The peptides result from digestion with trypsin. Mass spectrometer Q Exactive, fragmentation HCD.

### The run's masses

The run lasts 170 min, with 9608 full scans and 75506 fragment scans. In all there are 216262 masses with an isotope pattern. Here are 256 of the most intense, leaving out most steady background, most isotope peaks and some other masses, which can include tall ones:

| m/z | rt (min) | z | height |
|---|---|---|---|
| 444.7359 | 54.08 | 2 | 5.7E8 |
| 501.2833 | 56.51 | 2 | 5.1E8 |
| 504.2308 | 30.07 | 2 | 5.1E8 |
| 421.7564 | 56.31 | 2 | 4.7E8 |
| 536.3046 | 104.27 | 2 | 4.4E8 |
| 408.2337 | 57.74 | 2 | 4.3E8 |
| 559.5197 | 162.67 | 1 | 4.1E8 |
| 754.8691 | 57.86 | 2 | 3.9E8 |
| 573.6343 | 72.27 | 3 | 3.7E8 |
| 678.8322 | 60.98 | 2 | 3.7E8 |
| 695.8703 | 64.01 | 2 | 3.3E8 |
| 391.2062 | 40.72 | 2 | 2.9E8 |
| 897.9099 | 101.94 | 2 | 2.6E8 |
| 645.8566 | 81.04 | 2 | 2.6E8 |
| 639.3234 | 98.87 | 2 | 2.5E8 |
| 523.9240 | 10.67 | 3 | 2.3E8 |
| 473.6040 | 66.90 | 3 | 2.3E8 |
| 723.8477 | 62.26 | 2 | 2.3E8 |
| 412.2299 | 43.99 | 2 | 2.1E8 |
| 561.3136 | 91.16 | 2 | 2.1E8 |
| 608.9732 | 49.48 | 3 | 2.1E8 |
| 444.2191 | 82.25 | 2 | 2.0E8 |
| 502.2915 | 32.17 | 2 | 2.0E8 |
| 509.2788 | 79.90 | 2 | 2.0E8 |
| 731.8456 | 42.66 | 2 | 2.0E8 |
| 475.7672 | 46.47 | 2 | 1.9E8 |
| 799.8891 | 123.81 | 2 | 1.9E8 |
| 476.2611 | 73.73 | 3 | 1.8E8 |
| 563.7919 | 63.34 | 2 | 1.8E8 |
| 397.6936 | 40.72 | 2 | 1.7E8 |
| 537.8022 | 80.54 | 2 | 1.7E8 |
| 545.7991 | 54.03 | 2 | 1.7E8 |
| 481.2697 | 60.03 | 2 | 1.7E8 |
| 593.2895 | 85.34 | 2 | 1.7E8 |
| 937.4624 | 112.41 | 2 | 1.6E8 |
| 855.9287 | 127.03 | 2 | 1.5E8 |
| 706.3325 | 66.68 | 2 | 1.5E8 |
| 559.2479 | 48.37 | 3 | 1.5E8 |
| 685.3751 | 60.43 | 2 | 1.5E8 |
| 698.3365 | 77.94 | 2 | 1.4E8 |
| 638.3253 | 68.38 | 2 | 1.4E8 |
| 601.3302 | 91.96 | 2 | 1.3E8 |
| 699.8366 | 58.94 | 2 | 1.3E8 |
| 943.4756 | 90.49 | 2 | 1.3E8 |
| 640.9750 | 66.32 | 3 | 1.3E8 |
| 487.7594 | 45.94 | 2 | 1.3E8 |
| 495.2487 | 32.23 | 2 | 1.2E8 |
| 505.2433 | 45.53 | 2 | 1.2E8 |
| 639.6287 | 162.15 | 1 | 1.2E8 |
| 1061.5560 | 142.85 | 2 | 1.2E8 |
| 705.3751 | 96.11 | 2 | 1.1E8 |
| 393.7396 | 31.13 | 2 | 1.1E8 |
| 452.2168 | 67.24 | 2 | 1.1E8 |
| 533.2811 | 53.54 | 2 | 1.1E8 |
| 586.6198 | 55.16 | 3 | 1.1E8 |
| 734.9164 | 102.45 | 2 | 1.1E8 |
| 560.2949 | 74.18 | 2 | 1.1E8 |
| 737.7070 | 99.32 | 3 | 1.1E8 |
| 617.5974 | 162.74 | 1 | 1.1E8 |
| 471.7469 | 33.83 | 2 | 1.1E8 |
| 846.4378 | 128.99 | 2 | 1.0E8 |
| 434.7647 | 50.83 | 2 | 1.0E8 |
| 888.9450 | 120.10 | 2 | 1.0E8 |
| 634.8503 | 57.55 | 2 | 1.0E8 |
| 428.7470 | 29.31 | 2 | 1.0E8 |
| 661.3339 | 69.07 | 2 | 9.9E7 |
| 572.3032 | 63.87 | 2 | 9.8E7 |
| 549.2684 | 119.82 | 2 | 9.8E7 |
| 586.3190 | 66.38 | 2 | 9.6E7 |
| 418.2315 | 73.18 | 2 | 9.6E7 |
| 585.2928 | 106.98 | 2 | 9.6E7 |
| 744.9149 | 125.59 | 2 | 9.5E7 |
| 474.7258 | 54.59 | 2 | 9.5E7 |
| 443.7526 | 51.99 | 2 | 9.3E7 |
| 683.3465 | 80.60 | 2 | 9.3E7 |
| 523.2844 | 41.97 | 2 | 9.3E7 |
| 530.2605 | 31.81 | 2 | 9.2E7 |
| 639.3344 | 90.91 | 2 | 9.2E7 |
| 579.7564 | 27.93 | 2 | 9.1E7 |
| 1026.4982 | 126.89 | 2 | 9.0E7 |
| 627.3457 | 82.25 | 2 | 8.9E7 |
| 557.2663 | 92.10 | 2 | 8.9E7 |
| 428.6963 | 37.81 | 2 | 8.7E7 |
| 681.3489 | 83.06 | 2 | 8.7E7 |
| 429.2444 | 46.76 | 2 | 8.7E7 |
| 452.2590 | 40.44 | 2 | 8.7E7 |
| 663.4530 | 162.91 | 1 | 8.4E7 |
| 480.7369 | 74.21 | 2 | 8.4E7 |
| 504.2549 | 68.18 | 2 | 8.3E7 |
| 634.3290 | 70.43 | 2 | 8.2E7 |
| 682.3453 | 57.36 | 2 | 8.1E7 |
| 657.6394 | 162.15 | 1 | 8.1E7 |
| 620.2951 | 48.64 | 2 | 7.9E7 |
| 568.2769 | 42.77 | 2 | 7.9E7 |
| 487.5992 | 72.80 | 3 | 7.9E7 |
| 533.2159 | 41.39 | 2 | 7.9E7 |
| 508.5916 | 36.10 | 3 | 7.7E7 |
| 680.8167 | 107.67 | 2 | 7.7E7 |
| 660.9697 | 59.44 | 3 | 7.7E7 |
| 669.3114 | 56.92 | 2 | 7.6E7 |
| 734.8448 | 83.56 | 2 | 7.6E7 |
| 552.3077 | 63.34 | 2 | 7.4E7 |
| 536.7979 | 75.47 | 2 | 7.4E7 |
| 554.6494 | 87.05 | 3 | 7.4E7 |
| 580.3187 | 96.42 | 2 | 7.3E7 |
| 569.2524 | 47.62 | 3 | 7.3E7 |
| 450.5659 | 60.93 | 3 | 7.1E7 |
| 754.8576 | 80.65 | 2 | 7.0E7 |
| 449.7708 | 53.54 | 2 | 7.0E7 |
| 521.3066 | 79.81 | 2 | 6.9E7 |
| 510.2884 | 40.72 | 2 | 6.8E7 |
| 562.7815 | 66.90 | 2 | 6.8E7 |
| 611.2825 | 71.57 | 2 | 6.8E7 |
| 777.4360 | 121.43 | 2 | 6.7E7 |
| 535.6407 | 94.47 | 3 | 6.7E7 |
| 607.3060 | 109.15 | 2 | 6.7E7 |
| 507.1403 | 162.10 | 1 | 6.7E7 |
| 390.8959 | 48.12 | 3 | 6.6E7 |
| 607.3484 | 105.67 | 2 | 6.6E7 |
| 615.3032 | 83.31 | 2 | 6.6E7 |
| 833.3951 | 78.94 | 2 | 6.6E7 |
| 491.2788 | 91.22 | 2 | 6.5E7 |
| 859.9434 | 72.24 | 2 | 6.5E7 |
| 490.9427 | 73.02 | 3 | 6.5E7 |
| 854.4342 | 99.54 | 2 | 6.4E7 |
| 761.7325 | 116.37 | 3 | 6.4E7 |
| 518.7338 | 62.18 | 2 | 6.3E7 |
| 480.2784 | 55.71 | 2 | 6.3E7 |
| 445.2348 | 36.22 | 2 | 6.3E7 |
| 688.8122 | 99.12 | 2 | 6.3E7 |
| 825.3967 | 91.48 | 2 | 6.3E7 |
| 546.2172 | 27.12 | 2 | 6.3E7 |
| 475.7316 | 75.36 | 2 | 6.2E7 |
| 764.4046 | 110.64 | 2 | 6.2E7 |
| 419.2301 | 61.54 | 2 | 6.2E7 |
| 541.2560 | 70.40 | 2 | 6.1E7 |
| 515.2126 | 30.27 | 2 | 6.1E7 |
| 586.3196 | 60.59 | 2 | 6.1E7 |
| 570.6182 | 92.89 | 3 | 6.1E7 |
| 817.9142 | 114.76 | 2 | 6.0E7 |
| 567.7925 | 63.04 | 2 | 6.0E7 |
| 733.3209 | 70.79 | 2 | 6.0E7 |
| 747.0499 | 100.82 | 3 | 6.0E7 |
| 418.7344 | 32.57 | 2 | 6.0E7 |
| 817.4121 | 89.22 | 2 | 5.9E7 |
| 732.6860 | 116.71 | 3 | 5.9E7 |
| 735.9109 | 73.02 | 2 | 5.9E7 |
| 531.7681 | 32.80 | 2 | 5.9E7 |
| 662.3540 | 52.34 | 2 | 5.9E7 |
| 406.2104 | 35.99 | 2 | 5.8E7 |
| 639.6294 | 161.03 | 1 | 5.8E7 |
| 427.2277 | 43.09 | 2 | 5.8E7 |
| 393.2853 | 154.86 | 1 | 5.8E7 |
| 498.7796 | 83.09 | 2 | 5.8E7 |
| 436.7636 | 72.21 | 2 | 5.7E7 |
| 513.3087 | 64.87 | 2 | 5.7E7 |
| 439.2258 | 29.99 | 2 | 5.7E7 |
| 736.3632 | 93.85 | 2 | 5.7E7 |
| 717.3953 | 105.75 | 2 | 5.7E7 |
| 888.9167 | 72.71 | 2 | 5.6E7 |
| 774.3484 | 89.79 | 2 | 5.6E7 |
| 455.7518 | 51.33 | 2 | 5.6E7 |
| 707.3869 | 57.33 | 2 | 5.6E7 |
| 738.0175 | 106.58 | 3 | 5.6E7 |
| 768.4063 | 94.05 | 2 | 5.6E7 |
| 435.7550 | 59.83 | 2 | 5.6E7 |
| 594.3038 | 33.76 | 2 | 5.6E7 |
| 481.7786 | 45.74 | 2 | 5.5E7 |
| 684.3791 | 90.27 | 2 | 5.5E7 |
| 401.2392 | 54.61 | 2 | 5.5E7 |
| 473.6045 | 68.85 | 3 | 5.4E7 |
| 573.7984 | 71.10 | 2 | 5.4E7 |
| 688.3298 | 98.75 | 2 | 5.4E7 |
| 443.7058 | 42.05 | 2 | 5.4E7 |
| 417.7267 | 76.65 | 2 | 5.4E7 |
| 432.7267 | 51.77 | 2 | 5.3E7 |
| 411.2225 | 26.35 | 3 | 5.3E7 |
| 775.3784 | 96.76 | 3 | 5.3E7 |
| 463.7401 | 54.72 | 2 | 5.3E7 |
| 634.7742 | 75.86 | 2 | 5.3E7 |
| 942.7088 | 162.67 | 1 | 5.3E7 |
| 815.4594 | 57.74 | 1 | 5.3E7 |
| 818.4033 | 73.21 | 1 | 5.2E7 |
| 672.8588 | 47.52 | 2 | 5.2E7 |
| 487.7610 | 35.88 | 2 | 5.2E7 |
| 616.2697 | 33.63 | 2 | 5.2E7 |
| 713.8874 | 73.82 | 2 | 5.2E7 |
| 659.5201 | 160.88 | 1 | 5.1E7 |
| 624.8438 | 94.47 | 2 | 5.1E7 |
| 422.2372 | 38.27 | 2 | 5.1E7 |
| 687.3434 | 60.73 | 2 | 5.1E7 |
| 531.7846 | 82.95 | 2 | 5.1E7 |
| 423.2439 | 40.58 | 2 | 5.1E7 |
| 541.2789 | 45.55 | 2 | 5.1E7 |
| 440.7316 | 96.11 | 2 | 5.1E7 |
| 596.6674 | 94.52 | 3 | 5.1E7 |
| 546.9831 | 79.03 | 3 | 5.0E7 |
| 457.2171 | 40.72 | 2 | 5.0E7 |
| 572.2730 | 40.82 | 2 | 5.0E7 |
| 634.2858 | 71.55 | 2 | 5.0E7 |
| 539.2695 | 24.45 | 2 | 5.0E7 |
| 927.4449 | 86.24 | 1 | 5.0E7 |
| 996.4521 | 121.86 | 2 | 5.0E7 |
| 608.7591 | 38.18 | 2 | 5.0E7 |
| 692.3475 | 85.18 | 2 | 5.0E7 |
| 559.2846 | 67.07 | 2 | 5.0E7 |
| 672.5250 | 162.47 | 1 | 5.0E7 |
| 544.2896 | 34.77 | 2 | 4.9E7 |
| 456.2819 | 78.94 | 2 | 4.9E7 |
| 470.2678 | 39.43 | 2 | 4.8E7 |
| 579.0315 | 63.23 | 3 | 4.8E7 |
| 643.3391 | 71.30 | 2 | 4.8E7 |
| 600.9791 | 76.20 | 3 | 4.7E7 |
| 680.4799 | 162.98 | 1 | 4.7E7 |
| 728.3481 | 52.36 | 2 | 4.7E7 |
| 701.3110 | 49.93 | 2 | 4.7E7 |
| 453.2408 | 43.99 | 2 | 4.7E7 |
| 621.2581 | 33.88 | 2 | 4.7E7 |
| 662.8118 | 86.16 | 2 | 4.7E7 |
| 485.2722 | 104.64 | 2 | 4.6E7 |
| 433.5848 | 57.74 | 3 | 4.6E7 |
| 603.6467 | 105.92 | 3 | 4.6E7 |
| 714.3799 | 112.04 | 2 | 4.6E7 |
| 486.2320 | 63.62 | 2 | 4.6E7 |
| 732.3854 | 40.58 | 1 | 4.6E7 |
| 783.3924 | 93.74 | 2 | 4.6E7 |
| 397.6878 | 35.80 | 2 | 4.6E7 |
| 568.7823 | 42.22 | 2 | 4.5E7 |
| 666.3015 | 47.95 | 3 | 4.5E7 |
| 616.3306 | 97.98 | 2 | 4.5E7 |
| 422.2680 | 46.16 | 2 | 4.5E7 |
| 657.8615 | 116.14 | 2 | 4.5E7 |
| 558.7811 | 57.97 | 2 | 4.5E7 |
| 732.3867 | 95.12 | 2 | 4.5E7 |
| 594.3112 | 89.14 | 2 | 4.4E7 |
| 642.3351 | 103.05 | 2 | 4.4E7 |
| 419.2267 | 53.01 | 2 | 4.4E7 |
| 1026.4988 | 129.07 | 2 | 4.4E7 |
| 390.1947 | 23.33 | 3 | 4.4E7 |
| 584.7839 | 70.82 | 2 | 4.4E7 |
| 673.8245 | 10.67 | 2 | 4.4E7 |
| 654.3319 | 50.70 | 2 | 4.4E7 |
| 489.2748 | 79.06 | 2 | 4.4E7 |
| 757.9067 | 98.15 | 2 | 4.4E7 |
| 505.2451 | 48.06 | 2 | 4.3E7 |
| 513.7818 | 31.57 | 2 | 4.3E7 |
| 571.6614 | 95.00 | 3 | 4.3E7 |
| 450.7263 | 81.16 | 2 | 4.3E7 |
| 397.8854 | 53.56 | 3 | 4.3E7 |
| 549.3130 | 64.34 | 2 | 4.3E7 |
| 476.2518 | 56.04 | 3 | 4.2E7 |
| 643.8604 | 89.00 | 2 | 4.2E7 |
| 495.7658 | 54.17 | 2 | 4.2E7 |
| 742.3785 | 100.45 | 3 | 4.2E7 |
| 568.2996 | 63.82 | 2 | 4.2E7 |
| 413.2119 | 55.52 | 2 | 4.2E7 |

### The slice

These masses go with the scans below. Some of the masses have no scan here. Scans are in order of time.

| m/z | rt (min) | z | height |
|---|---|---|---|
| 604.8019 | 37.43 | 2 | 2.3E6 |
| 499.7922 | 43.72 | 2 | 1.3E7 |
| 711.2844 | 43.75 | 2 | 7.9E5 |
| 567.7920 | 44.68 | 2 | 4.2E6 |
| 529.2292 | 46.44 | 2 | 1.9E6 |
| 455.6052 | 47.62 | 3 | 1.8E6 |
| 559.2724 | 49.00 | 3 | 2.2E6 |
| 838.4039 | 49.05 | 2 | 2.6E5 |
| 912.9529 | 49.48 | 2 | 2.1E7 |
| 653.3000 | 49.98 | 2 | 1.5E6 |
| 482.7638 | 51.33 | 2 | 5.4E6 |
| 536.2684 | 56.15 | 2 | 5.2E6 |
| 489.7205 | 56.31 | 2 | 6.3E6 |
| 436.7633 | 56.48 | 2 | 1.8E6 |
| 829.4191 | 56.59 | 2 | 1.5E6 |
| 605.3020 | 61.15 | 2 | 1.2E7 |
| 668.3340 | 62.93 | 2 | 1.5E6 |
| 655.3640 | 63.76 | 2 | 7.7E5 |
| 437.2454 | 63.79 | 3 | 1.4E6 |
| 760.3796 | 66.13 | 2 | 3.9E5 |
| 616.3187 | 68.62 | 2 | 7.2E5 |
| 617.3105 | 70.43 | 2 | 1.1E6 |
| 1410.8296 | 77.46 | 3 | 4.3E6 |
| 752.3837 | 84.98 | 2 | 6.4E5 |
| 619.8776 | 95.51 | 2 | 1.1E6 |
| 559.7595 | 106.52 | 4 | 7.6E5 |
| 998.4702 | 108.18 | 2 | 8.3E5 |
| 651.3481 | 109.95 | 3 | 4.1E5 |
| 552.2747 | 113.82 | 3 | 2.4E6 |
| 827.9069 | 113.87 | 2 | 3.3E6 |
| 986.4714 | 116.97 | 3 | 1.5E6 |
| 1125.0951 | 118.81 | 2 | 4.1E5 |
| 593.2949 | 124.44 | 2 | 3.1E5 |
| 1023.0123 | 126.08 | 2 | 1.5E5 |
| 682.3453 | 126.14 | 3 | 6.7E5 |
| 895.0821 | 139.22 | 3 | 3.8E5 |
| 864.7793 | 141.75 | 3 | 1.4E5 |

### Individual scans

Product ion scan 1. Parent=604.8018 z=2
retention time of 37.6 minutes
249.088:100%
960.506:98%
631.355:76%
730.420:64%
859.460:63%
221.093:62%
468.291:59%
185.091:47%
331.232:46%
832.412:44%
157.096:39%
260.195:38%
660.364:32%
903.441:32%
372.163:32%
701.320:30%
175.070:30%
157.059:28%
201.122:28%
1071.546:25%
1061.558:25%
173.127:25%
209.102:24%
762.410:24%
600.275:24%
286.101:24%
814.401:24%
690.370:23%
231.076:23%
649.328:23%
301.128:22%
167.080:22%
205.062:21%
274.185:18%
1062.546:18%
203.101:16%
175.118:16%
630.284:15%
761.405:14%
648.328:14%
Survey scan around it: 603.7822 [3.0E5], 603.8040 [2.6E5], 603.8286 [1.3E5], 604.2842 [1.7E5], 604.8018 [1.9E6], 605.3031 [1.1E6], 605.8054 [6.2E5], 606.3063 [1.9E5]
First choice: M[+15.9949]TTEKGEQLR
Estimated confidence: probable
Ions assigned: 249.088 (b2+), 960.506 (y8+), 730.420 (y6+), 859.460 (y7+), 221.093 (a2+), 185.091 (b2-CH4SO+), 1061.558 (y9+), 231.076 (b2-H2O+), 175.118 (y1+)

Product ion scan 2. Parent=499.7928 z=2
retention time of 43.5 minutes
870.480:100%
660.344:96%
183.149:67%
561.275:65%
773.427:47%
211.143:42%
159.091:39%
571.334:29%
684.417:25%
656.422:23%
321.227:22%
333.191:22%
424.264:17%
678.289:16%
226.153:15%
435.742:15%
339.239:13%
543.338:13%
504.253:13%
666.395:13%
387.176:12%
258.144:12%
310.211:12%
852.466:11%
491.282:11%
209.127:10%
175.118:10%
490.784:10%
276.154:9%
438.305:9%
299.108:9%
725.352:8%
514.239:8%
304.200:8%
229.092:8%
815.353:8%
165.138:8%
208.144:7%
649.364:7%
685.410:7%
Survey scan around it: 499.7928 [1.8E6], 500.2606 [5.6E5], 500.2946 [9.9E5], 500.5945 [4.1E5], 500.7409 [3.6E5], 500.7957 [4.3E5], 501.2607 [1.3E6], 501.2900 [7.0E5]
First choice: KPIVGGNWK
Estimated confidence: confident
Ions assigned: 870.480 (y8+), 660.344 (y6+), 561.275 (y5+), 773.427 (y7+), 211.143 (b4-NH3++), 159.091 (imm(W)), 321.227 (b3-H2O+), 333.191 (y2+), 226.153 (b2+), 435.742 (y8++), 339.239 (b3+), 504.253 (y4+), 666.395 (b7+), 310.211 (int(PIV)), 852.466 (b8+), 491.282 (prec-NH3++), 209.127 (b2-NH3+), 490.784 (prec-H2O++), 438.305 (b4+), 229.092 (int(GGN)), 208.144 (b2-H2O+), 649.364 (b7-NH3+)

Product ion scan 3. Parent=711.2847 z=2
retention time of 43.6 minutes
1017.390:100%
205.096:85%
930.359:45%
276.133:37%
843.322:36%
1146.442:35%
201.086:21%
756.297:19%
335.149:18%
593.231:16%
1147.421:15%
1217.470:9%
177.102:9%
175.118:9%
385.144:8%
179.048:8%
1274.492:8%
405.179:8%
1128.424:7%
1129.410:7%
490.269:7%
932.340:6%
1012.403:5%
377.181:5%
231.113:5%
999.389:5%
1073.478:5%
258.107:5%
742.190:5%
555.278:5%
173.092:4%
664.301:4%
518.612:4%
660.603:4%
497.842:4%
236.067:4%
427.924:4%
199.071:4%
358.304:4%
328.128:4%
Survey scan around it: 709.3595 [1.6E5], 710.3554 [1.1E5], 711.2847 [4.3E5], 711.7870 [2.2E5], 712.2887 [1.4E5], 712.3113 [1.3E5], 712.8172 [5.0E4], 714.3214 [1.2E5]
First choice: FGAESSSYEEC[+57.0215]R
Estimated confidence: confident
Ions assigned: 1017.390 (y8+), 205.096 (b2+), 930.359 (y7+), 276.133 (b3+), 843.322 (y6+), 1146.442 (y9+), 201.086 (int(AE)), 756.297 (y5+), 335.149 (y2+), 593.231 (y4+), 1217.470 (y10+), 177.102 (a2+), 175.118 (y1+), 1274.492 (y11+), 405.179 (b4+), 1128.424 (y9-H2O+), 1129.410 (y9-NH3+), 377.181 (a4+), 999.389 (y8-H2O+), 258.107 (int(GAE)), 173.092 (int(AE-CO))

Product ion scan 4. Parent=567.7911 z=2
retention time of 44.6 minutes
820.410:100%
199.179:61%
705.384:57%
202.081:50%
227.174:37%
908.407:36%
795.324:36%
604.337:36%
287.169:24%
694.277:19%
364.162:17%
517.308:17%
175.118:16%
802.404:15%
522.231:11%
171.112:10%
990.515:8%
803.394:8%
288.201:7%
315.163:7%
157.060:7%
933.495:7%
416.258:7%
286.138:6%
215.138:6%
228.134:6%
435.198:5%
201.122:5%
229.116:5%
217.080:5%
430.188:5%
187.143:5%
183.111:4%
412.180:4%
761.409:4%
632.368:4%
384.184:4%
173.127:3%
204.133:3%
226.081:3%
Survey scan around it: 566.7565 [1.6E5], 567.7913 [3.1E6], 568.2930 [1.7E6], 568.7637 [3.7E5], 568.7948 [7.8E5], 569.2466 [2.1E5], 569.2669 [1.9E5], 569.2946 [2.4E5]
First choice: SGGLDTSTQLR
Estimated confidence: confident
Ions assigned: 820.410 (y7+), 705.384 (y6+), 202.081 (b3+), 604.337 (y5+), 287.169 (a4+), 517.308 (y4+), 175.118 (y1+), 802.404 (y7-H2O+), 171.112 (int(GL)), 990.515 (y9+), 288.201 (y2+), 315.163 (b4+), 933.495 (y8+), 416.258 (y3+), 286.138 (int(GLD)), 228.134 (int(GGL)), 201.122 (int(LD-CO)), 229.116 (int(LD)), 217.080 (int(DT)), 430.188 (b5+), 412.180 (b5-H2O+)

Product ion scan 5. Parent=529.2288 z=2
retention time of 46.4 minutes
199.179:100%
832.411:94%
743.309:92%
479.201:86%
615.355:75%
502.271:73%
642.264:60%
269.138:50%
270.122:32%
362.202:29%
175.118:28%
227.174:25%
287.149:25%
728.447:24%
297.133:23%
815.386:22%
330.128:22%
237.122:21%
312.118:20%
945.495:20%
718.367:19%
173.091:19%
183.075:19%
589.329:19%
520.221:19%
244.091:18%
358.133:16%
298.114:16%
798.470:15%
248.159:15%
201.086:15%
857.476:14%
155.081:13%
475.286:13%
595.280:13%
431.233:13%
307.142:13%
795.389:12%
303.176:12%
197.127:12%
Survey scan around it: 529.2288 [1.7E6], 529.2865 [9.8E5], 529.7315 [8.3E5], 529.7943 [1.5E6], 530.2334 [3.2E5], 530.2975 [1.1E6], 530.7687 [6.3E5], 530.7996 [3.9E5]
First choice: QWTYGSC[+57.0215]R
Estimated confidence: probable
Ions assigned: 743.309 (y6+), 479.201 (y4+), 642.264 (y5+), 175.118 (y1+), 287.149 (a2+), 297.133 (b2-H2O+), 520.221 (prec-H2O++), 298.114 (b2-NH3+)

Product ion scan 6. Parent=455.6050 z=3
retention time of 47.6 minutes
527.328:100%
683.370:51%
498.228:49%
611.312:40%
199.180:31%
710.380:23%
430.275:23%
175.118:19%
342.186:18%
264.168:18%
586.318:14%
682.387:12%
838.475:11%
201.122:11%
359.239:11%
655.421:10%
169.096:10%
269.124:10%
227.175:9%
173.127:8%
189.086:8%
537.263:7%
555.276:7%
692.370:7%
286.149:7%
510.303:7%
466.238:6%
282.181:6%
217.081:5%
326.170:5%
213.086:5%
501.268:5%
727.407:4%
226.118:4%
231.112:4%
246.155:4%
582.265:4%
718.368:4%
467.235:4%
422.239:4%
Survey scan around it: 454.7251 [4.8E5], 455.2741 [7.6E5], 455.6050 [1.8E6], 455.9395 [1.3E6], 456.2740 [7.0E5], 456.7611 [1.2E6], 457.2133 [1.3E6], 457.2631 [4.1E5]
First choice: not identified

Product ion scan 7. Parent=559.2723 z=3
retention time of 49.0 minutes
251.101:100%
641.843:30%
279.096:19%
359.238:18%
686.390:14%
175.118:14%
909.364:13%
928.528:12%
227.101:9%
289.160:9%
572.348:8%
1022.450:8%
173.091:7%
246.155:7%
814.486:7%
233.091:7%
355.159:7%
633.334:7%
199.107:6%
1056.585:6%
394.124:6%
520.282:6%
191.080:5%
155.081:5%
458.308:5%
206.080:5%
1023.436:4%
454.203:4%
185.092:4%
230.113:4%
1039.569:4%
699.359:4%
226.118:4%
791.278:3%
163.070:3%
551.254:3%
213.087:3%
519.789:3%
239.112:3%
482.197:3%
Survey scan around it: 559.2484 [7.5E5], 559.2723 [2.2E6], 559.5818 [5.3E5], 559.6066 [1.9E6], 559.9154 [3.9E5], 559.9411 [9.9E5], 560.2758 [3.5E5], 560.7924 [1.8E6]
First choice: DYDPEQNKNNVLAR
Estimated confidence: confident
Ions assigned: 251.101 (a2+), 641.843 (y11++), 279.096 (b2+), 359.238 (y3+), 686.390 (y6+), 175.118 (y1+), 928.528 (y8+), 227.101 (int(PE)), 572.348 (y5+), 246.155 (y2+), 814.486 (y7+), 355.159 (int(PEQ)), 633.334 (y11-NH3++), 199.107 (int(PE-CO)), 1056.585 (y9+), 394.124 (b3+), 520.282 (y9-NH3++), 458.308 (y4+), 185.092 (int(DP-CO)), 699.359 (y12++), 213.087 (int(DP))

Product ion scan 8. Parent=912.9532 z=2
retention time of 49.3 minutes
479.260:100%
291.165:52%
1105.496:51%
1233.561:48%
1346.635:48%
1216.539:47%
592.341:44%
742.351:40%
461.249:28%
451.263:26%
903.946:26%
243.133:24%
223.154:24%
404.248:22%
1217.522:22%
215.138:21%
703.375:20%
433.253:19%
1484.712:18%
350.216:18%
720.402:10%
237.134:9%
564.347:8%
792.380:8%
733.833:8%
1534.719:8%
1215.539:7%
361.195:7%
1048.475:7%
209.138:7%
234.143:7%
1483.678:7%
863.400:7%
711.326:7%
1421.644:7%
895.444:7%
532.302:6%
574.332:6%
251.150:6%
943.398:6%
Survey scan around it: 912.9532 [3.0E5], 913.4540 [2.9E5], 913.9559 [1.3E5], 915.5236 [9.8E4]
First choice: EIVHLQGGQC[+57.0215]GNQIGSK
Estimated confidence: likely
Ions assigned: 479.260 (b4+), 291.165 (y3+), 1105.496 (y11+), 1233.561 (y12+), 1346.635 (y13+), 1216.539 (y12-NH3+), 592.341 (b5+), 742.351 (y14++), 461.249 (b4-H2O+), 451.263 (a4+), 903.946 (prec-H2O++), 243.133 (b2+), 223.154 (int(HL-CO)), 404.248 (y4+), 215.138 (a2+), 703.375 (y7+), 350.216 (int(IVH)), 720.402 (b6+), 237.134 (int(VH)), 564.347 (a5+), 733.833 (y14-NH3++), 1534.719 (b14+), 1215.539 (y12-H2O+), 1048.475 (y10+), 209.138 (int(VH-CO)), 234.143 (y2+), 1483.678 (y14+), 863.400 (y8+), 711.326 (b13++), 1421.644 (b13+), 532.302 (y5+), 574.332 (b5-H2O+), 251.150 (int(HL))

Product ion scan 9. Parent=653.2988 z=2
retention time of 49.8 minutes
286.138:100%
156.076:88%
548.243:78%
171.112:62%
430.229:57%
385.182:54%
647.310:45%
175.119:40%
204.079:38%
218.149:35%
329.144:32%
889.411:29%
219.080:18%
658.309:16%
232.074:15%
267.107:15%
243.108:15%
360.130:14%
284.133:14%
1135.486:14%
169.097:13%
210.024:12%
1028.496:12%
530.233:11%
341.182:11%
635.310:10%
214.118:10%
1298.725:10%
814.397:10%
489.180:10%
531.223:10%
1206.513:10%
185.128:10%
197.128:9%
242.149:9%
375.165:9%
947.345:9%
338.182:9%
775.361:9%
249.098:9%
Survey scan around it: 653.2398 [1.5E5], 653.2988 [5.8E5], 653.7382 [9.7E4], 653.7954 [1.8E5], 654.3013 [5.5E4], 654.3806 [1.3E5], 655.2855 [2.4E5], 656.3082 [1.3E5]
First choice: VADMNQVYTQH
Estimated confidence: confident
Ions assigned: 286.138 (b3+), 156.076 (y1+), 548.243 (y4+), 171.112 (b2+), 385.182 (y3+), 647.310 (y5+), 889.411 (y7+), 267.107 (y2-NH3+), 243.108 (int(NQ)), 284.133 (y2+), 1135.486 (y9+), 530.233 (y4-H2O+), 531.223 (b5+), 1206.513 (y10+), 775.361 (y6+)

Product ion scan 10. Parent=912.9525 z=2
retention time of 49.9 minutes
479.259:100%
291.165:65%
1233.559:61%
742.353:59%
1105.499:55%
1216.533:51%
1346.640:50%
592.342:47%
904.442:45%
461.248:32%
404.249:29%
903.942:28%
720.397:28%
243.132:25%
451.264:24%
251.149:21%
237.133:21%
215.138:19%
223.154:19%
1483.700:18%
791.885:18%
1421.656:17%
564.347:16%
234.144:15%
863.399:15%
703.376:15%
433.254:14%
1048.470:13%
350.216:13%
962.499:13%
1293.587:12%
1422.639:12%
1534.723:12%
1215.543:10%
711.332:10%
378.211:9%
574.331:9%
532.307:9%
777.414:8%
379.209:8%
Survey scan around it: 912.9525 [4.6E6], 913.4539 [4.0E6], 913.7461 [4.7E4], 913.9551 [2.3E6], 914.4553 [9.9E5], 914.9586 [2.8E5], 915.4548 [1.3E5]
First choice: EIVHLQGGQC[+57.0215]GNQIGSK
Estimated confidence: likely
Ions assigned: 479.259 (b4+), 291.165 (y3+), 1233.559 (y12+), 742.353 (y14++), 1105.499 (y11+), 1216.533 (y12-NH3+), 1346.640 (y13+), 592.342 (b5+), 904.442 (prec-NH3++), 461.248 (b4-H2O+), 404.249 (y4+), 903.942 (prec-H2O++), 720.397 (b6+), 243.132 (b2+), 451.264 (a4+), 251.149 (int(HL)), 237.133 (int(VH)), 215.138 (a2+), 223.154 (int(HL-CO)), 1483.700 (y14+), 791.885 (y15++), 1421.656 (b13+), 564.347 (a5+), 234.144 (y2+), 863.399 (y8+), 703.376 (y7+), 1048.470 (y10+), 350.216 (int(IVH)), 962.499 (b9+), 1293.587 (b12+), 1534.723 (b14+), 1215.543 (y12-H2O+), 711.332 (b13++), 574.331 (b5-H2O+), 532.307 (y5+), 777.414 (b7+), 379.209 (int(HLQ))

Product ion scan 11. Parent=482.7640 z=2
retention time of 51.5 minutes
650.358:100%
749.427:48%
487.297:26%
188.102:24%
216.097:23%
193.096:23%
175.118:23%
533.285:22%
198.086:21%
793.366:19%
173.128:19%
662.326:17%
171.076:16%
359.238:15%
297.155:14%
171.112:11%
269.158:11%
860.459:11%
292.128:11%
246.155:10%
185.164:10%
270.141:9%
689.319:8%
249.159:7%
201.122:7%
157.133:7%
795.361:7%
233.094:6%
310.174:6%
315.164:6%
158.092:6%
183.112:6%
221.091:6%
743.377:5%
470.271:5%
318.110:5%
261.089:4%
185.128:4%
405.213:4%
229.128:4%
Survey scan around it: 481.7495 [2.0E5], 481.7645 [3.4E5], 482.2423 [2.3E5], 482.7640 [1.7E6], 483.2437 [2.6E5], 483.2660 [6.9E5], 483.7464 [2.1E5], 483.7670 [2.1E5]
First choice: NTVYQLAR
Estimated confidence: confident
Ions assigned: 650.358 (y5+), 749.427 (y6+), 487.297 (y4+), 188.102 (a2+), 216.097 (b2+), 175.118 (y1+), 198.086 (b2-H2O+), 173.128 (int(TV-CO)), 359.238 (y3+), 297.155 (b3-H2O+), 292.128 (int(YQ)), 246.155 (y2+), 201.122 (int(TV)), 157.133 (int(LA-CO)), 315.164 (b3+), 158.092 (y1-NH3+), 183.112 (int(TV-H2O)), 470.271 (y4-NH3+), 185.128 (int(LA)), 405.213 (int(YQL)), 229.128 (y2-NH3+)

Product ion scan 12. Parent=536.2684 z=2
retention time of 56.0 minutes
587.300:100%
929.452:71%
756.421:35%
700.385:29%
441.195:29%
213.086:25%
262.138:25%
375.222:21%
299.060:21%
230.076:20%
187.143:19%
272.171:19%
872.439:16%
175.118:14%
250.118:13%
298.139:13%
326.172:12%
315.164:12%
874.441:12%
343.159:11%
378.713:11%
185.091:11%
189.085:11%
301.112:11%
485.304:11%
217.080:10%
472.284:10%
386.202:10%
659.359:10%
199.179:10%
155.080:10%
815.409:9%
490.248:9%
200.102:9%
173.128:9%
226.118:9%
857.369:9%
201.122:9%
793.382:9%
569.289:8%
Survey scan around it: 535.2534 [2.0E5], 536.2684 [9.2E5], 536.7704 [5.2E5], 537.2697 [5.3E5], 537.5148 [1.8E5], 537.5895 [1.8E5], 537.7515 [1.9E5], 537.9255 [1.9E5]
First choice: AAGGDLPDIDK
Estimated confidence: confident
Ions assigned: 587.300 (y5+), 929.452 (y9+), 700.385 (y6+), 441.195 (int(DLPD)), 213.086 (int(PD)), 262.138 (y2+), 375.222 (y3+), 230.076 (int(GGD)), 872.439 (y8+), 326.172 (int(DLP)), 343.159 (int(GGDL)), 185.091 (int(PD-CO)), 301.112 (int(AGGD)), 815.409 (y7+), 490.248 (y4+), 200.102 (b3+), 569.289 (y5-H2O+)

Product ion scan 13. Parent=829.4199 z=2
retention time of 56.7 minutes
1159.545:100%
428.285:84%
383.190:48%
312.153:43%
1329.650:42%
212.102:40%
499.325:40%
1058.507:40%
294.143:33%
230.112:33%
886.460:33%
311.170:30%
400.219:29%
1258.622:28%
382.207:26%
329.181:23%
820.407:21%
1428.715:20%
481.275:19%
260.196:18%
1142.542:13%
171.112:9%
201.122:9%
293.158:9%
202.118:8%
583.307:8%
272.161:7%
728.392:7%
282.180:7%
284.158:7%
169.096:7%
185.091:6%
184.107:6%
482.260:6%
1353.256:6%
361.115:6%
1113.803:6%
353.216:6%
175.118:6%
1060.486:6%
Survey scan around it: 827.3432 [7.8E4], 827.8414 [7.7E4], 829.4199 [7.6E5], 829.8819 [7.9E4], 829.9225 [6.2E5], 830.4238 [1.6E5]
First choice: QTVAVTGDGTNDAPALK
Estimated confidence: confident
Ions assigned: 428.285 (y4+), 383.190 (b4-NH3+), 312.153 (b3-NH3+), 1329.650 (y14+), 212.102 (b2-H2O+), 499.325 (y5+), 1058.507 (y11+), 230.112 (b2+), 886.460 (y9+), 311.170 (b3-H2O+), 400.219 (b4+), 1258.622 (y13+), 382.207 (b4-H2O+), 329.181 (b3+), 820.407 (prec-H2O++), 1428.715 (y15+), 481.275 (b5-H2O+), 260.196 (y2+), 1142.542 (y12-NH3+), 171.112 (int(VA)), 201.122 (int(TV)), 202.118 (a2+), 583.307 (b6-NH3+), 272.161 (int(TVA)), 728.392 (y7+), 282.180 (int(PAL)), 169.096 (int(AP)), 482.260 (b5-NH3+), 353.216 (int(APAL))

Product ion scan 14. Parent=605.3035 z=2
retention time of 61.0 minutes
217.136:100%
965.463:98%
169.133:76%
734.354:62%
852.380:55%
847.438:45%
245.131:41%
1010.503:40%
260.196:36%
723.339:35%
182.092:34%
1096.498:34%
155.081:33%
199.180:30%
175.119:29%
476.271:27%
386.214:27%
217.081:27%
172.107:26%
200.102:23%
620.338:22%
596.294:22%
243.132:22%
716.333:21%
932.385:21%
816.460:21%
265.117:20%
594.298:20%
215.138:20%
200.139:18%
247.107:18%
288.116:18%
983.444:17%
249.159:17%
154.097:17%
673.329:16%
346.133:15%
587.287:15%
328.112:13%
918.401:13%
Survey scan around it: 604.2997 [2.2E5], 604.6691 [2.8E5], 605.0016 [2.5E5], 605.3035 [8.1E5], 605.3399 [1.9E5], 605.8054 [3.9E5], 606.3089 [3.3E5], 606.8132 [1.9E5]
First choice: IMLEEQQYR
Estimated confidence: probable
Ions assigned: 217.136 (a2+), 965.463 (y7+), 852.380 (y6+), 245.131 (b2+), 723.339 (y5+), 1096.498 (y8+), 175.119 (y1+), 596.294 (prec-H2O++), 594.298 (y4+)

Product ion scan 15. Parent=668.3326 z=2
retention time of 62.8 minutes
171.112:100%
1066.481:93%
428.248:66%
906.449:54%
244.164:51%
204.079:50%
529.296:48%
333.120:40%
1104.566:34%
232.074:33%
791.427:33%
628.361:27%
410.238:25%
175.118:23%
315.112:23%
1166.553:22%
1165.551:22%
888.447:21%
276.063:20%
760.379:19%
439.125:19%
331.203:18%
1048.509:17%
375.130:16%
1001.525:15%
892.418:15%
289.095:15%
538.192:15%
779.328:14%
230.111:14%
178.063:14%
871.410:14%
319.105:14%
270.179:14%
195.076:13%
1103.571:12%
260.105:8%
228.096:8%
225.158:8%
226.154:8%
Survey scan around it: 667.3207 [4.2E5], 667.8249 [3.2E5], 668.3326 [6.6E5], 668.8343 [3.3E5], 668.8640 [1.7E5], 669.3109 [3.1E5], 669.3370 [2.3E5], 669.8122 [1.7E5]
First choice: VAVC[+57.0215]DYVTPSPK
Estimated confidence: confident
Ions assigned: 171.112 (b2+), 1066.481 (y9+), 428.248 (y4+), 906.449 (y8+), 244.164 (y2+), 529.296 (y5+), 791.427 (y7+), 628.361 (y6+), 410.238 (y4-H2O+), 1166.553 (y10+ isotope), 1165.551 (y10+), 888.447 (y8-H2O+), 276.063 (int(C[+57.0215]D)), 439.125 (int(C[+57.0215]DY)), 375.130 (int(VC[+57.0215]D)), 538.192 (int(VC[+57.0215]DY)), 270.179 (b3+), 260.105 (int(VC[+57.0215])), 226.154 (y2-H2O+)

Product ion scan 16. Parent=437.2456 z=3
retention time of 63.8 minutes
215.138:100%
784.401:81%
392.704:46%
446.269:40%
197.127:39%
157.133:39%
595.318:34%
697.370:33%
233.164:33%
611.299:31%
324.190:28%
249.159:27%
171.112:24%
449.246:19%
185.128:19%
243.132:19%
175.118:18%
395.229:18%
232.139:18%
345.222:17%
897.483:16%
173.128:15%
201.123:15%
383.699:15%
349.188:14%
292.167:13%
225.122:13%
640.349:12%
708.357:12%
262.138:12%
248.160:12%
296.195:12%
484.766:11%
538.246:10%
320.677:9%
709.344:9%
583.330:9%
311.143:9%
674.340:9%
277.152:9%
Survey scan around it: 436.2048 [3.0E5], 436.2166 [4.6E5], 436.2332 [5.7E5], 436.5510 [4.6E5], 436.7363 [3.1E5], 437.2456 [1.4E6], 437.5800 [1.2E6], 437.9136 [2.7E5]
First choice: EIVALSGGHTLGR
Estimated confidence: confident
Ions assigned: 215.138 (a2+), 784.401 (y8+), 392.704 (y8++), 446.269 (y4+), 157.133 (int(AL-CO)), 697.370 (y7+), 324.190 (b3-H2O+), 171.112 (int(VA)), 449.246 (y9++), 185.128 (int(AL)), 243.132 (b2+), 175.118 (y1+), 395.229 (b4-H2O+), 232.139 (y2+), 345.222 (y3+), 897.483 (y9+), 173.128 (int(LS-CO)), 201.123 (int(LS)), 383.699 (y8-H2O++), 349.188 (y7++), 292.167 (y5++), 225.122 (b2-H2O+), 640.349 (y6+), 484.766 (y10++), 320.677 (y6++), 583.330 (y5+)

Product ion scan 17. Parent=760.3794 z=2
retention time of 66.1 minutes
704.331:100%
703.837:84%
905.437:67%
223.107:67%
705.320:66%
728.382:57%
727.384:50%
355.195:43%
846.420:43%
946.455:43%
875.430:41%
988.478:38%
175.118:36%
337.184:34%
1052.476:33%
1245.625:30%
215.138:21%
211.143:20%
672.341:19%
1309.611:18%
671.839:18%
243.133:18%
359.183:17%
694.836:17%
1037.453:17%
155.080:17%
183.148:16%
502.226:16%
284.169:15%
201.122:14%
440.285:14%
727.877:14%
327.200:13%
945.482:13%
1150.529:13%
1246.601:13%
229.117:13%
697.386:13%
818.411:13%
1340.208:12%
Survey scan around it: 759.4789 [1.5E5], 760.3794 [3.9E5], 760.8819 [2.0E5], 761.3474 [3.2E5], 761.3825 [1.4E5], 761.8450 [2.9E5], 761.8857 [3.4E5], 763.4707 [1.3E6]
First choice: LPGSIM[+15.9949]SLSNTGGGGR
Estimated confidence: confident
Ions assigned: 703.837 (y15++), 905.437 (y10+), 705.320 (y8+), 728.382 (prec-CH4SO++), 355.195 (b4+), 988.478 (y11-CH4SO+), 175.118 (y1+), 337.184 (b4-H2O+), 1052.476 (y11+), 211.143 (b2+), 672.341 (y15-CH4SO++ isotope), 1309.611 (y14+), 671.839 (y15-CH4SO++), 694.836 (y15-H2O++), 183.148 (a2+), 327.200 (a4+), 818.411 (y9+)

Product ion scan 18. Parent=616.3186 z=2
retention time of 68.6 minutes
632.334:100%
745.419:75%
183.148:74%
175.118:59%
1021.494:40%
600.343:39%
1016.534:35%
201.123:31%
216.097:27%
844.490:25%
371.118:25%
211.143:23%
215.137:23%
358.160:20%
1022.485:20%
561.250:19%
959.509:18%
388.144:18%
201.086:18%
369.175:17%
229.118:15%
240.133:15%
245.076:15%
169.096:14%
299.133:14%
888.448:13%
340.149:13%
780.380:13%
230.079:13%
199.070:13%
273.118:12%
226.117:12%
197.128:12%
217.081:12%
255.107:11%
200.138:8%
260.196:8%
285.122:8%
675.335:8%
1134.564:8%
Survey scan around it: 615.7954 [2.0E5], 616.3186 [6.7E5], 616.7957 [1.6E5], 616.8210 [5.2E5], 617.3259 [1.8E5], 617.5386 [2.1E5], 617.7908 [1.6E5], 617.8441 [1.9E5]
First choice: TNGDVIGATLDR
Estimated confidence: confident
Ions assigned: 632.334 (y6+), 745.419 (y7+), 175.118 (y1+), 1016.534 (y10+), 201.123 (int(LD-CO)), 216.097 (b2+), 844.490 (y8+), 371.118 (b4-NH3+), 215.137 (int(TL)), 959.509 (y9+), 388.144 (b4+), 229.118 (int(LD)), 199.070 (b2-NH3+), 273.118 (b3+), 197.128 (int(TL-H2O)), 255.107 (b3-H2O+)

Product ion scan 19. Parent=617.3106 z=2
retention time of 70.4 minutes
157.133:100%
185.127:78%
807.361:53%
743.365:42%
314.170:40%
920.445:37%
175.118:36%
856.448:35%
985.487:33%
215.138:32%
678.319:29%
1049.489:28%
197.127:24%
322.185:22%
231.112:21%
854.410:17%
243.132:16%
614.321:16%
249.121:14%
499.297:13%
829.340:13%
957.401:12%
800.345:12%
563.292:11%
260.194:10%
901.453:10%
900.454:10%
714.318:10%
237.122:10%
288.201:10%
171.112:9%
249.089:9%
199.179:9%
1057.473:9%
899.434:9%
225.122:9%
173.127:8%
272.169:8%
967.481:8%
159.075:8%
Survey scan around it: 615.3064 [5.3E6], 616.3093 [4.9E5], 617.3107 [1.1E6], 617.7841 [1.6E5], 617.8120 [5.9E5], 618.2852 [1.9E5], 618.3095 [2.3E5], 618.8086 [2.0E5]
First choice: ALEIEDM[+15.9949]QLR
Estimated confidence: confident
Ions assigned: 157.133 (a2+), 185.127 (b2+), 807.361 (y6+), 743.365 (y6-CH4SO+), 314.170 (b3+), 920.445 (y7+), 175.118 (y1+), 856.448 (y7-CH4SO+), 985.487 (y8-CH4SO+), 215.138 (int(LE-CO)), 678.319 (y5+), 1049.489 (y8+), 243.132 (int(LE)), 614.321 (y5-CH4SO+), 499.297 (y4-CH4SO+), 800.345 (b7-H2O+), 563.292 (y4+), 288.201 (y2+), 225.122 (int(LE-H2O))

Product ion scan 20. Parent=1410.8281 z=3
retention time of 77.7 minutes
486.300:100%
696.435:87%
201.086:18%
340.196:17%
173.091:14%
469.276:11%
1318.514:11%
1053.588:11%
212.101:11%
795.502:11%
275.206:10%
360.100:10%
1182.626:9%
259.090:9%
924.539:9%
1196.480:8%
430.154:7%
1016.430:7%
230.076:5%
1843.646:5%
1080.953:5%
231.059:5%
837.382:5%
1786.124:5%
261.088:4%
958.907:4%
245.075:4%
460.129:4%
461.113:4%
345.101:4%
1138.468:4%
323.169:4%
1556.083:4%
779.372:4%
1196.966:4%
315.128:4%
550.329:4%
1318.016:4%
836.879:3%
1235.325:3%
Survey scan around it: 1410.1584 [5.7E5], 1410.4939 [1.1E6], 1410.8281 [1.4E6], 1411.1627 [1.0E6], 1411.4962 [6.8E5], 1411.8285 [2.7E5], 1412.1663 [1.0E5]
First choice: DDDDEEEDDDDDEDEWSSSSSDDSSSSDDAGRSGATGISK selected as M+1
Estimated confidence: possible
Ions assigned: 1080.953 (y23++), 231.059 (b2+), 461.113 (b4+)

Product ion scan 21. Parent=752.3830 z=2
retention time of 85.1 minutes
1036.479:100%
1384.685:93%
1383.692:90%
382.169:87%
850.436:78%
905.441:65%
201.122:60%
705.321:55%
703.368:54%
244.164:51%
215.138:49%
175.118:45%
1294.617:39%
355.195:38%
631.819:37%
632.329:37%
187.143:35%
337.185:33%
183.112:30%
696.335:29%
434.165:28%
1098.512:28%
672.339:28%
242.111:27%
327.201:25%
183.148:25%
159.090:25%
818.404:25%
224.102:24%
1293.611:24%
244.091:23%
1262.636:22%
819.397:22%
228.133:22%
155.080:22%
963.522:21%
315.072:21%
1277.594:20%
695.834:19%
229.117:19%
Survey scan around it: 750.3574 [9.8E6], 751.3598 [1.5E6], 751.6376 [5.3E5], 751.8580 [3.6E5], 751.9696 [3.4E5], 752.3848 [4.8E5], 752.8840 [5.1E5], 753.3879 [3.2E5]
Against scan 17, the neutral mass is about 15.99 Da lighter. Recurring here: that scan's b4+, y1+, y8+, y9+ and y10+. Moved by the same mass, divided by the ion's charge: scan 17's y11+ to 1036.479, y14+ to 1293.611, y15++ to 695.834.
First choice: LPGSIMSLSNTGGGGR
Estimated confidence: confident
Ions assigned: 1036.479 (y11+), 905.441 (y10+), 705.321 (y8+), 175.118 (y1+), 355.195 (b4+), 337.185 (b4-H2O+), 696.335 (y15++ isotope), 242.111 (int(PGS)), 327.201 (a4+), 183.148 (a2+), 818.404 (y9+), 224.102 (int(PGS-H2O)), 1293.611 (y14+), 695.834 (y15++)

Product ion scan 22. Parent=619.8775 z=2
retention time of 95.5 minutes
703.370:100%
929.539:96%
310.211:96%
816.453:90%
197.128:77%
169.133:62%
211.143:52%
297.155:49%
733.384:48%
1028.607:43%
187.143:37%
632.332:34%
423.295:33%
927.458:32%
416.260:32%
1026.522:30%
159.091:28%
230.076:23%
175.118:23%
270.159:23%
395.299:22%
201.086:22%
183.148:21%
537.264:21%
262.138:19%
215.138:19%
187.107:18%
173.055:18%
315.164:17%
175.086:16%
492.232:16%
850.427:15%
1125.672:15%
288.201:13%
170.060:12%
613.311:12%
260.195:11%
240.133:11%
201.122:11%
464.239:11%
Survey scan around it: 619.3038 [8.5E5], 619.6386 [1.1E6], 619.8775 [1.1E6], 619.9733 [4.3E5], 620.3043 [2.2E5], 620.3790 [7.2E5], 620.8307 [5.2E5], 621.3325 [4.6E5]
First choice: IPVLIATDVAAR
Estimated confidence: confident
Ions assigned: 703.370 (y7+), 929.539 (y9+), 310.211 (b3+), 816.453 (y8+), 197.128 (int(PV)), 169.133 (int(PV-CO)), 211.143 (b2+), 1028.607 (y10+), 632.332 (y6+), 423.295 (b4+), 416.260 (y4+), 175.118 (y1+), 395.299 (a4+), 183.148 (a2+)

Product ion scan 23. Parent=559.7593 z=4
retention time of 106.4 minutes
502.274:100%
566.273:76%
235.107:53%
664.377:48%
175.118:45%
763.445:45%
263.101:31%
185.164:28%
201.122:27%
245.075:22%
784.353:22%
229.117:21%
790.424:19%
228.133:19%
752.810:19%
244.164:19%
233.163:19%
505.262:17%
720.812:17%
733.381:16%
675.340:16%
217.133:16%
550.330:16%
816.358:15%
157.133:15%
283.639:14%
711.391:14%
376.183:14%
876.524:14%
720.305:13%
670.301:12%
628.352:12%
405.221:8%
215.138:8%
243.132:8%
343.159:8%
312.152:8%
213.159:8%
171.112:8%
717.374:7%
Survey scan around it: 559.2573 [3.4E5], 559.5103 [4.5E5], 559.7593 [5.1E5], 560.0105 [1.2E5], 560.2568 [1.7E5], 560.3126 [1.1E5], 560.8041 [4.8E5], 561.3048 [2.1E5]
First choice: no peptide assigned

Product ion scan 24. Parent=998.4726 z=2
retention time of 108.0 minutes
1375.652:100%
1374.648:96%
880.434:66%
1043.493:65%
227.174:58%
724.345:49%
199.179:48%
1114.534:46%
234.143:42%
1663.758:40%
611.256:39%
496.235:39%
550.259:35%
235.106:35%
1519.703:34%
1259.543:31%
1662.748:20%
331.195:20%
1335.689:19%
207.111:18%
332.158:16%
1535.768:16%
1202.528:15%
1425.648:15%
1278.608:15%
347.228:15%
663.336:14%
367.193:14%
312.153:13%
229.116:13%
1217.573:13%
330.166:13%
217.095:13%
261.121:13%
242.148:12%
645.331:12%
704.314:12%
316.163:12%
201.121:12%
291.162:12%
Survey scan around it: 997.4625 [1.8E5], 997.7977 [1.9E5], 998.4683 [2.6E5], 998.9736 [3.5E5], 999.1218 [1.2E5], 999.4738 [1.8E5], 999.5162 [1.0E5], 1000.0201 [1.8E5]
First choice: FSVGSGSPYAYGVLDEGYK
Estimated confidence: confident
Ions assigned: 1375.652 (y12+ isotope), 1374.648 (y12+), 880.434 (y8+), 1043.493 (y9+), 724.345 (y6+), 1114.534 (y10+), 1663.758 (y16+ isotope), 611.256 (y5+), 496.235 (y4+), 235.106 (b2+), 1662.748 (y16+), 207.111 (a2+), 332.158 (int(PYA)), 367.193 (y3+), 229.116 (int(LD)), 217.095 (b2-H2O+), 261.121 (int(PY)), 316.163 (b3-H2O+), 201.121 (int(LD-CO))

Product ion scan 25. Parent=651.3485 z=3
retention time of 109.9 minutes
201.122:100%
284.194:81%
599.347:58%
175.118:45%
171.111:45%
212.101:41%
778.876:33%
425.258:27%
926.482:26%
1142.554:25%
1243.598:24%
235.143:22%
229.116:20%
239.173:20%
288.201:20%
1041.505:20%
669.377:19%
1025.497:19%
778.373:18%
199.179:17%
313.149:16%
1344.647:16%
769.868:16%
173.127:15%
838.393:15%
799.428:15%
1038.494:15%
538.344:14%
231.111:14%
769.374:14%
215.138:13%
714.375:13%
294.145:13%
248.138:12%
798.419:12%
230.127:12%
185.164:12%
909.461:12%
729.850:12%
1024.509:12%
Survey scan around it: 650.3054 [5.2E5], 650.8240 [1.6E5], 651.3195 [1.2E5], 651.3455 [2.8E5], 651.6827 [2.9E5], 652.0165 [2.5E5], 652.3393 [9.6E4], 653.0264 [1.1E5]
First choice: GLLLPNTTTDQEMLHIR
Estimated confidence: confident
Ions assigned: 284.194 (b3+), 175.118 (y1+), 171.111 (b2+), 212.101 (int(PN)), 778.876 (y13++ isotope), 425.258 (y3+), 926.482 (y7+), 1142.554 (y9+), 1243.598 (y10+), 288.201 (y2+), 1041.505 (y8+), 669.377 (y5+), 778.373 (y13++), 313.149 (int(PNT)), 1344.647 (y11+), 769.868 (y13-NH3++), 538.344 (y4+), 769.374 (y13-H2O++), 798.419 (y6+), 909.461 (y7-NH3+), 729.850 (y12++)

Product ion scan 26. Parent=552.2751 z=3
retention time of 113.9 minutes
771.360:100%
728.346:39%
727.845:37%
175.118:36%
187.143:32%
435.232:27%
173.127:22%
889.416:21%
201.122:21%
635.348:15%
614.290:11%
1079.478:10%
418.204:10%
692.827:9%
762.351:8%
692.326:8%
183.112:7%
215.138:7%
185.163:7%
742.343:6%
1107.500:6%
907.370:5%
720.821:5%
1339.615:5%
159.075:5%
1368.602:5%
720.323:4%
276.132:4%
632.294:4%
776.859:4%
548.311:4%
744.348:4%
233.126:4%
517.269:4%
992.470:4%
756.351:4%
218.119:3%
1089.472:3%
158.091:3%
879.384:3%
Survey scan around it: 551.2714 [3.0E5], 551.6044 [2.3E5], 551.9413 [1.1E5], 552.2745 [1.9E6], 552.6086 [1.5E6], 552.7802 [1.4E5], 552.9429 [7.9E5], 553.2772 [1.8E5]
First choice: ISASSIYFESLPYR with a sodium ion in place of a proton (+21.982 Da); the site is not settled
Estimated confidence: probable
Ions assigned: 771.360 (y13++), 728.346 (y12++ isotope), 727.845 (y12++), 175.118 (y1+), 435.232 (y3+), 173.127 (a2+), 201.122 (b2+), 635.348 (y5+), 1079.478 (y8-NH3+), 418.204 (y3-NH3+), 692.827 (y11++ isotope), 762.351 (y13-H2O++), 692.326 (y11++), 183.112 (b2-H2O+), 159.075 (int(SA)), 548.311 (y4+), 218.119 (y3++), 1089.472 (b10-H2O+), 158.091 (y1-NH3+)

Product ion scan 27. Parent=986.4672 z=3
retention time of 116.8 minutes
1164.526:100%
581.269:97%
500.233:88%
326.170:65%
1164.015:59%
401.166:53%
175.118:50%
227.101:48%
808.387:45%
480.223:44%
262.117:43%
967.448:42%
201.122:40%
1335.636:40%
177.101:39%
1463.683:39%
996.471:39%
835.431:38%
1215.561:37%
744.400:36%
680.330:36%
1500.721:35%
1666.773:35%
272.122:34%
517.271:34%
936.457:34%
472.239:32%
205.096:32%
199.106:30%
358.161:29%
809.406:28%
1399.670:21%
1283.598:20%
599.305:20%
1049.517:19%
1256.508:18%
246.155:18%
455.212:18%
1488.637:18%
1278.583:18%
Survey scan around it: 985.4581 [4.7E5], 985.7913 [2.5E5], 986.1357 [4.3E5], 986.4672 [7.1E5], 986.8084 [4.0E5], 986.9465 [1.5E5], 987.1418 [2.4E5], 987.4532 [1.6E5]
First choice: no confident match

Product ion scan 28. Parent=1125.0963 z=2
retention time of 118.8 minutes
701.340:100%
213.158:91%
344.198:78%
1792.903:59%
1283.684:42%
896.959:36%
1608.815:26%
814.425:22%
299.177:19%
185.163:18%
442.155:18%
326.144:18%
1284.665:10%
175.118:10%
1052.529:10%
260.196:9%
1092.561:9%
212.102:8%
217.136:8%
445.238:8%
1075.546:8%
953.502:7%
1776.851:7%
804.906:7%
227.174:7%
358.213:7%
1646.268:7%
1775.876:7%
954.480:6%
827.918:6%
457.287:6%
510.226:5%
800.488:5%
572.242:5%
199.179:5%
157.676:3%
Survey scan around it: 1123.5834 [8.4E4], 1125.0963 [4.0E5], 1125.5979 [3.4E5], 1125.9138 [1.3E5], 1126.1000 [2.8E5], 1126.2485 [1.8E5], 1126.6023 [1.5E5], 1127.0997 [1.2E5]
First choice: no reliable match

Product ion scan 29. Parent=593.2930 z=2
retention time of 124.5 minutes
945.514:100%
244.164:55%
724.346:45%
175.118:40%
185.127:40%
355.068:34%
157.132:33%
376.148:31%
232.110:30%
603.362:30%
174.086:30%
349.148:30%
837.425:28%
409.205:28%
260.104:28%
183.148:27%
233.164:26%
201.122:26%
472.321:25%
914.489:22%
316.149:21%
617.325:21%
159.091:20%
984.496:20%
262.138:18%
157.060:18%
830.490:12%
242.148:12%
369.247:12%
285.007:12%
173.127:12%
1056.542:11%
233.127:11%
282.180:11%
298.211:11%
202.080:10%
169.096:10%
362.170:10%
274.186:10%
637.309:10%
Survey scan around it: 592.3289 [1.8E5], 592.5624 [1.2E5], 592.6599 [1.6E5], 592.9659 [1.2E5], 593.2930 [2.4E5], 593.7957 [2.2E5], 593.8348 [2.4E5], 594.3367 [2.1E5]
First choice: NSFISDIFDK
Estimated confidence: confident
Ions assigned: 724.346 (y6+), 174.086 (a2+), 349.148 (b3+), 837.425 (y7+), 409.205 (y3+), 316.149 (int(ISD)), 984.496 (y8+), 262.138 (y2+), 202.080 (b2+), 637.309 (y5+)

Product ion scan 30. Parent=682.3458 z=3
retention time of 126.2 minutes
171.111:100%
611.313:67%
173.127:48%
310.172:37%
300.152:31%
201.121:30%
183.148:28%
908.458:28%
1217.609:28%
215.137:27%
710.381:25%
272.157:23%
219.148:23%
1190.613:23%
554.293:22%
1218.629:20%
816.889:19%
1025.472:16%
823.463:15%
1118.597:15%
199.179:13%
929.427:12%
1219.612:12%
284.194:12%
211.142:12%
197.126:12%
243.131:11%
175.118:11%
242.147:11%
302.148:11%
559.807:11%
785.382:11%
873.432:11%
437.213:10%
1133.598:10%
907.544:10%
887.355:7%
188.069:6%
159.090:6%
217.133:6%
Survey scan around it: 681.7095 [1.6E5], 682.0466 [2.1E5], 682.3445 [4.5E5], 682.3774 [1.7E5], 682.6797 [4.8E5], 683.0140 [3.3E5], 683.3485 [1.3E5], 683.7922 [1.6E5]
First choice: GLEIGM[+15.9949]THGYFLVGPFYK
Estimated confidence: confident
Ions assigned: 171.111 (b2+), 611.313 (y5+), 310.172 (y2+), 300.152 (b3+), 215.137 (int(LE-CO)), 710.381 (y6+), 272.157 (a3+), 1190.613 (y10+), 554.293 (y4+), 816.889 (y14++), 823.463 (y7+), 243.131 (int(LE)), 302.148 (int(GPF)), 873.432 (y15++), 1133.598 (y9+)

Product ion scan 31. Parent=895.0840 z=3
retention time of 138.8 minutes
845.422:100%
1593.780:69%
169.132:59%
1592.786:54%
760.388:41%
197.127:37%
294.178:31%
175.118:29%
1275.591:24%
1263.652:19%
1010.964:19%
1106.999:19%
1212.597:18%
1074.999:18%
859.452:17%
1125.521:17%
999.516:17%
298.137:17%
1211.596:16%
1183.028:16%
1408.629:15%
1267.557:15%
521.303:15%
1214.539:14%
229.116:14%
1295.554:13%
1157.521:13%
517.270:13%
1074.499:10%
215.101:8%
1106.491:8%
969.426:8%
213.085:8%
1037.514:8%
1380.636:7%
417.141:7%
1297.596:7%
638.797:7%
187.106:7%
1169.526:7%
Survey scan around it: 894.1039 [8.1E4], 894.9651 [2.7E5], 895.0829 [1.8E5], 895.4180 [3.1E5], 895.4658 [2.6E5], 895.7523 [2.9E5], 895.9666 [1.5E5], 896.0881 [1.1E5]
First choice: none found

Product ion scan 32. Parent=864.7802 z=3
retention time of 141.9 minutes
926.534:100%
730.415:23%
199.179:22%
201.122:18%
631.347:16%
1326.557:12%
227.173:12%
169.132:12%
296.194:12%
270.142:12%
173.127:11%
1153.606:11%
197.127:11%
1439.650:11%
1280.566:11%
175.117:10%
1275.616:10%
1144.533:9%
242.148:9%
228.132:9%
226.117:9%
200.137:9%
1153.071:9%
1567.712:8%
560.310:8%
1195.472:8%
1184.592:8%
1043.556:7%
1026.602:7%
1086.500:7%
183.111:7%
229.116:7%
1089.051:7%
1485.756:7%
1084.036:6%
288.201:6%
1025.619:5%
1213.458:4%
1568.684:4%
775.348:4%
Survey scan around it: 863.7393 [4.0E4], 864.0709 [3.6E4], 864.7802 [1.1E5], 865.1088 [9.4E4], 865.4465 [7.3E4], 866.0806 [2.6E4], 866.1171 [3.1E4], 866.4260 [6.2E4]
First choice: TSVEDQDELSSLLQVPIVAGTVNR + a sodium ion in place of a proton (+21.982 Da) (site open)
Estimated confidence: possible
Ions assigned: 926.534 (y9+), 1326.557 (b12+), 270.142 (b3-H2O+), 1439.650 (b13+), 175.117 (y1+), 228.132 (int(VAG)), 1153.071 (y21++), 1567.712 (b14+), 1195.472 (b11-H2O+), 1025.619 (y10+), 1213.458 (b11+)

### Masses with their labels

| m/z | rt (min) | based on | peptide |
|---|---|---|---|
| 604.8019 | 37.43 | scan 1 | M[+15.9949]TTEKGEQLR |
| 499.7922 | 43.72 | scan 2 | KPIVGGNWK |
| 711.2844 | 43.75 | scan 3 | FGAESSSYEEC[+57.0215]R |
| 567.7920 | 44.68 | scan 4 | SGGLDTSTQLR |
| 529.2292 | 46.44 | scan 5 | QWTYGSC[+57.0215]R |
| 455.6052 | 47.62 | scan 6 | unassigned |
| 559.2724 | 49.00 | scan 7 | DYDPEQNKNNVLAR |
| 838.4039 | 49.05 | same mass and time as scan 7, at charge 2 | DYDPEQNKNNVLAR |
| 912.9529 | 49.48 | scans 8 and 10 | EIVHLQGGQC[+57.0215]GNQIGSK (uncertain) |
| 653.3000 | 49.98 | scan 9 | VADMNQVYTQH |
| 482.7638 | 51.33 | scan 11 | NTVYQLAR |
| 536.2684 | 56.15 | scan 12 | AAGGDLPDIDK |
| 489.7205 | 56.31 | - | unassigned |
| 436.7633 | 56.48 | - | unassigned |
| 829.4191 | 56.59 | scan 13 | QTVAVTGDGTNDAPALK |
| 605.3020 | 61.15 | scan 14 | IMLEEQQYR |
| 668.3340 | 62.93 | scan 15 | VAVC[+57.0215]DYVTPSPK |
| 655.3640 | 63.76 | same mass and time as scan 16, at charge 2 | EIVALSGGHTLGR |
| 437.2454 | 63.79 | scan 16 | EIVALSGGHTLGR |
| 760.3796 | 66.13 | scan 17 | LPGSIM[+15.9949]SLSNTGGGGR |
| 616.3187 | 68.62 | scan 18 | TNGDVIGATLDR |
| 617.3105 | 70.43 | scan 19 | ALEIEDM[+15.9949]QLR |
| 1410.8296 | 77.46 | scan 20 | DDDDEEEDDDDDEDEWSSSSSDDSSSSDDAGRSGATGISK selected as M+1 (uncertain) |
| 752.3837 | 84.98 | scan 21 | LPGSIMSLSNTGGGGR |
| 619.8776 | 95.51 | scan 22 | IPVLIATDVAAR |
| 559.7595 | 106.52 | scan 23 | unassigned |
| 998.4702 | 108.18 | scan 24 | FSVGSGSPYAYGVLDEGYK |
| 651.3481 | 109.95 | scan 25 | GLLLPNTTTDQEMLHIR |
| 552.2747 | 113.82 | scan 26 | ISASSIYFESLPYR and a sodium ion in place of a proton (+21.982 Da), position not fixed by the fragments |
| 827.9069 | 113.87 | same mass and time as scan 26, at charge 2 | ISASSIYFESLPYR with a sodium ion in place of a proton (+21.982 Da) (unlocalised) |
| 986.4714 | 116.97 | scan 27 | unassigned |
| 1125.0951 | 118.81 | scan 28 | unassigned |
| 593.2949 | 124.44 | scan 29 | NSFISDIFDK |
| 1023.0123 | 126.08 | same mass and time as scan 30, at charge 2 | GLEIGM[+15.9949]THGYFLVGPFYK |
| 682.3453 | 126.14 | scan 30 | GLEIGM[+15.9949]THGYFLVGPFYK |
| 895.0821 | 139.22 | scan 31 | unassigned |
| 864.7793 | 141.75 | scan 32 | TSVEDQDELSSLLQVPIVAGTVNR and a sodium ion in place of a proton (+21.982 Da), position not fixed by the fragments (only a guess) |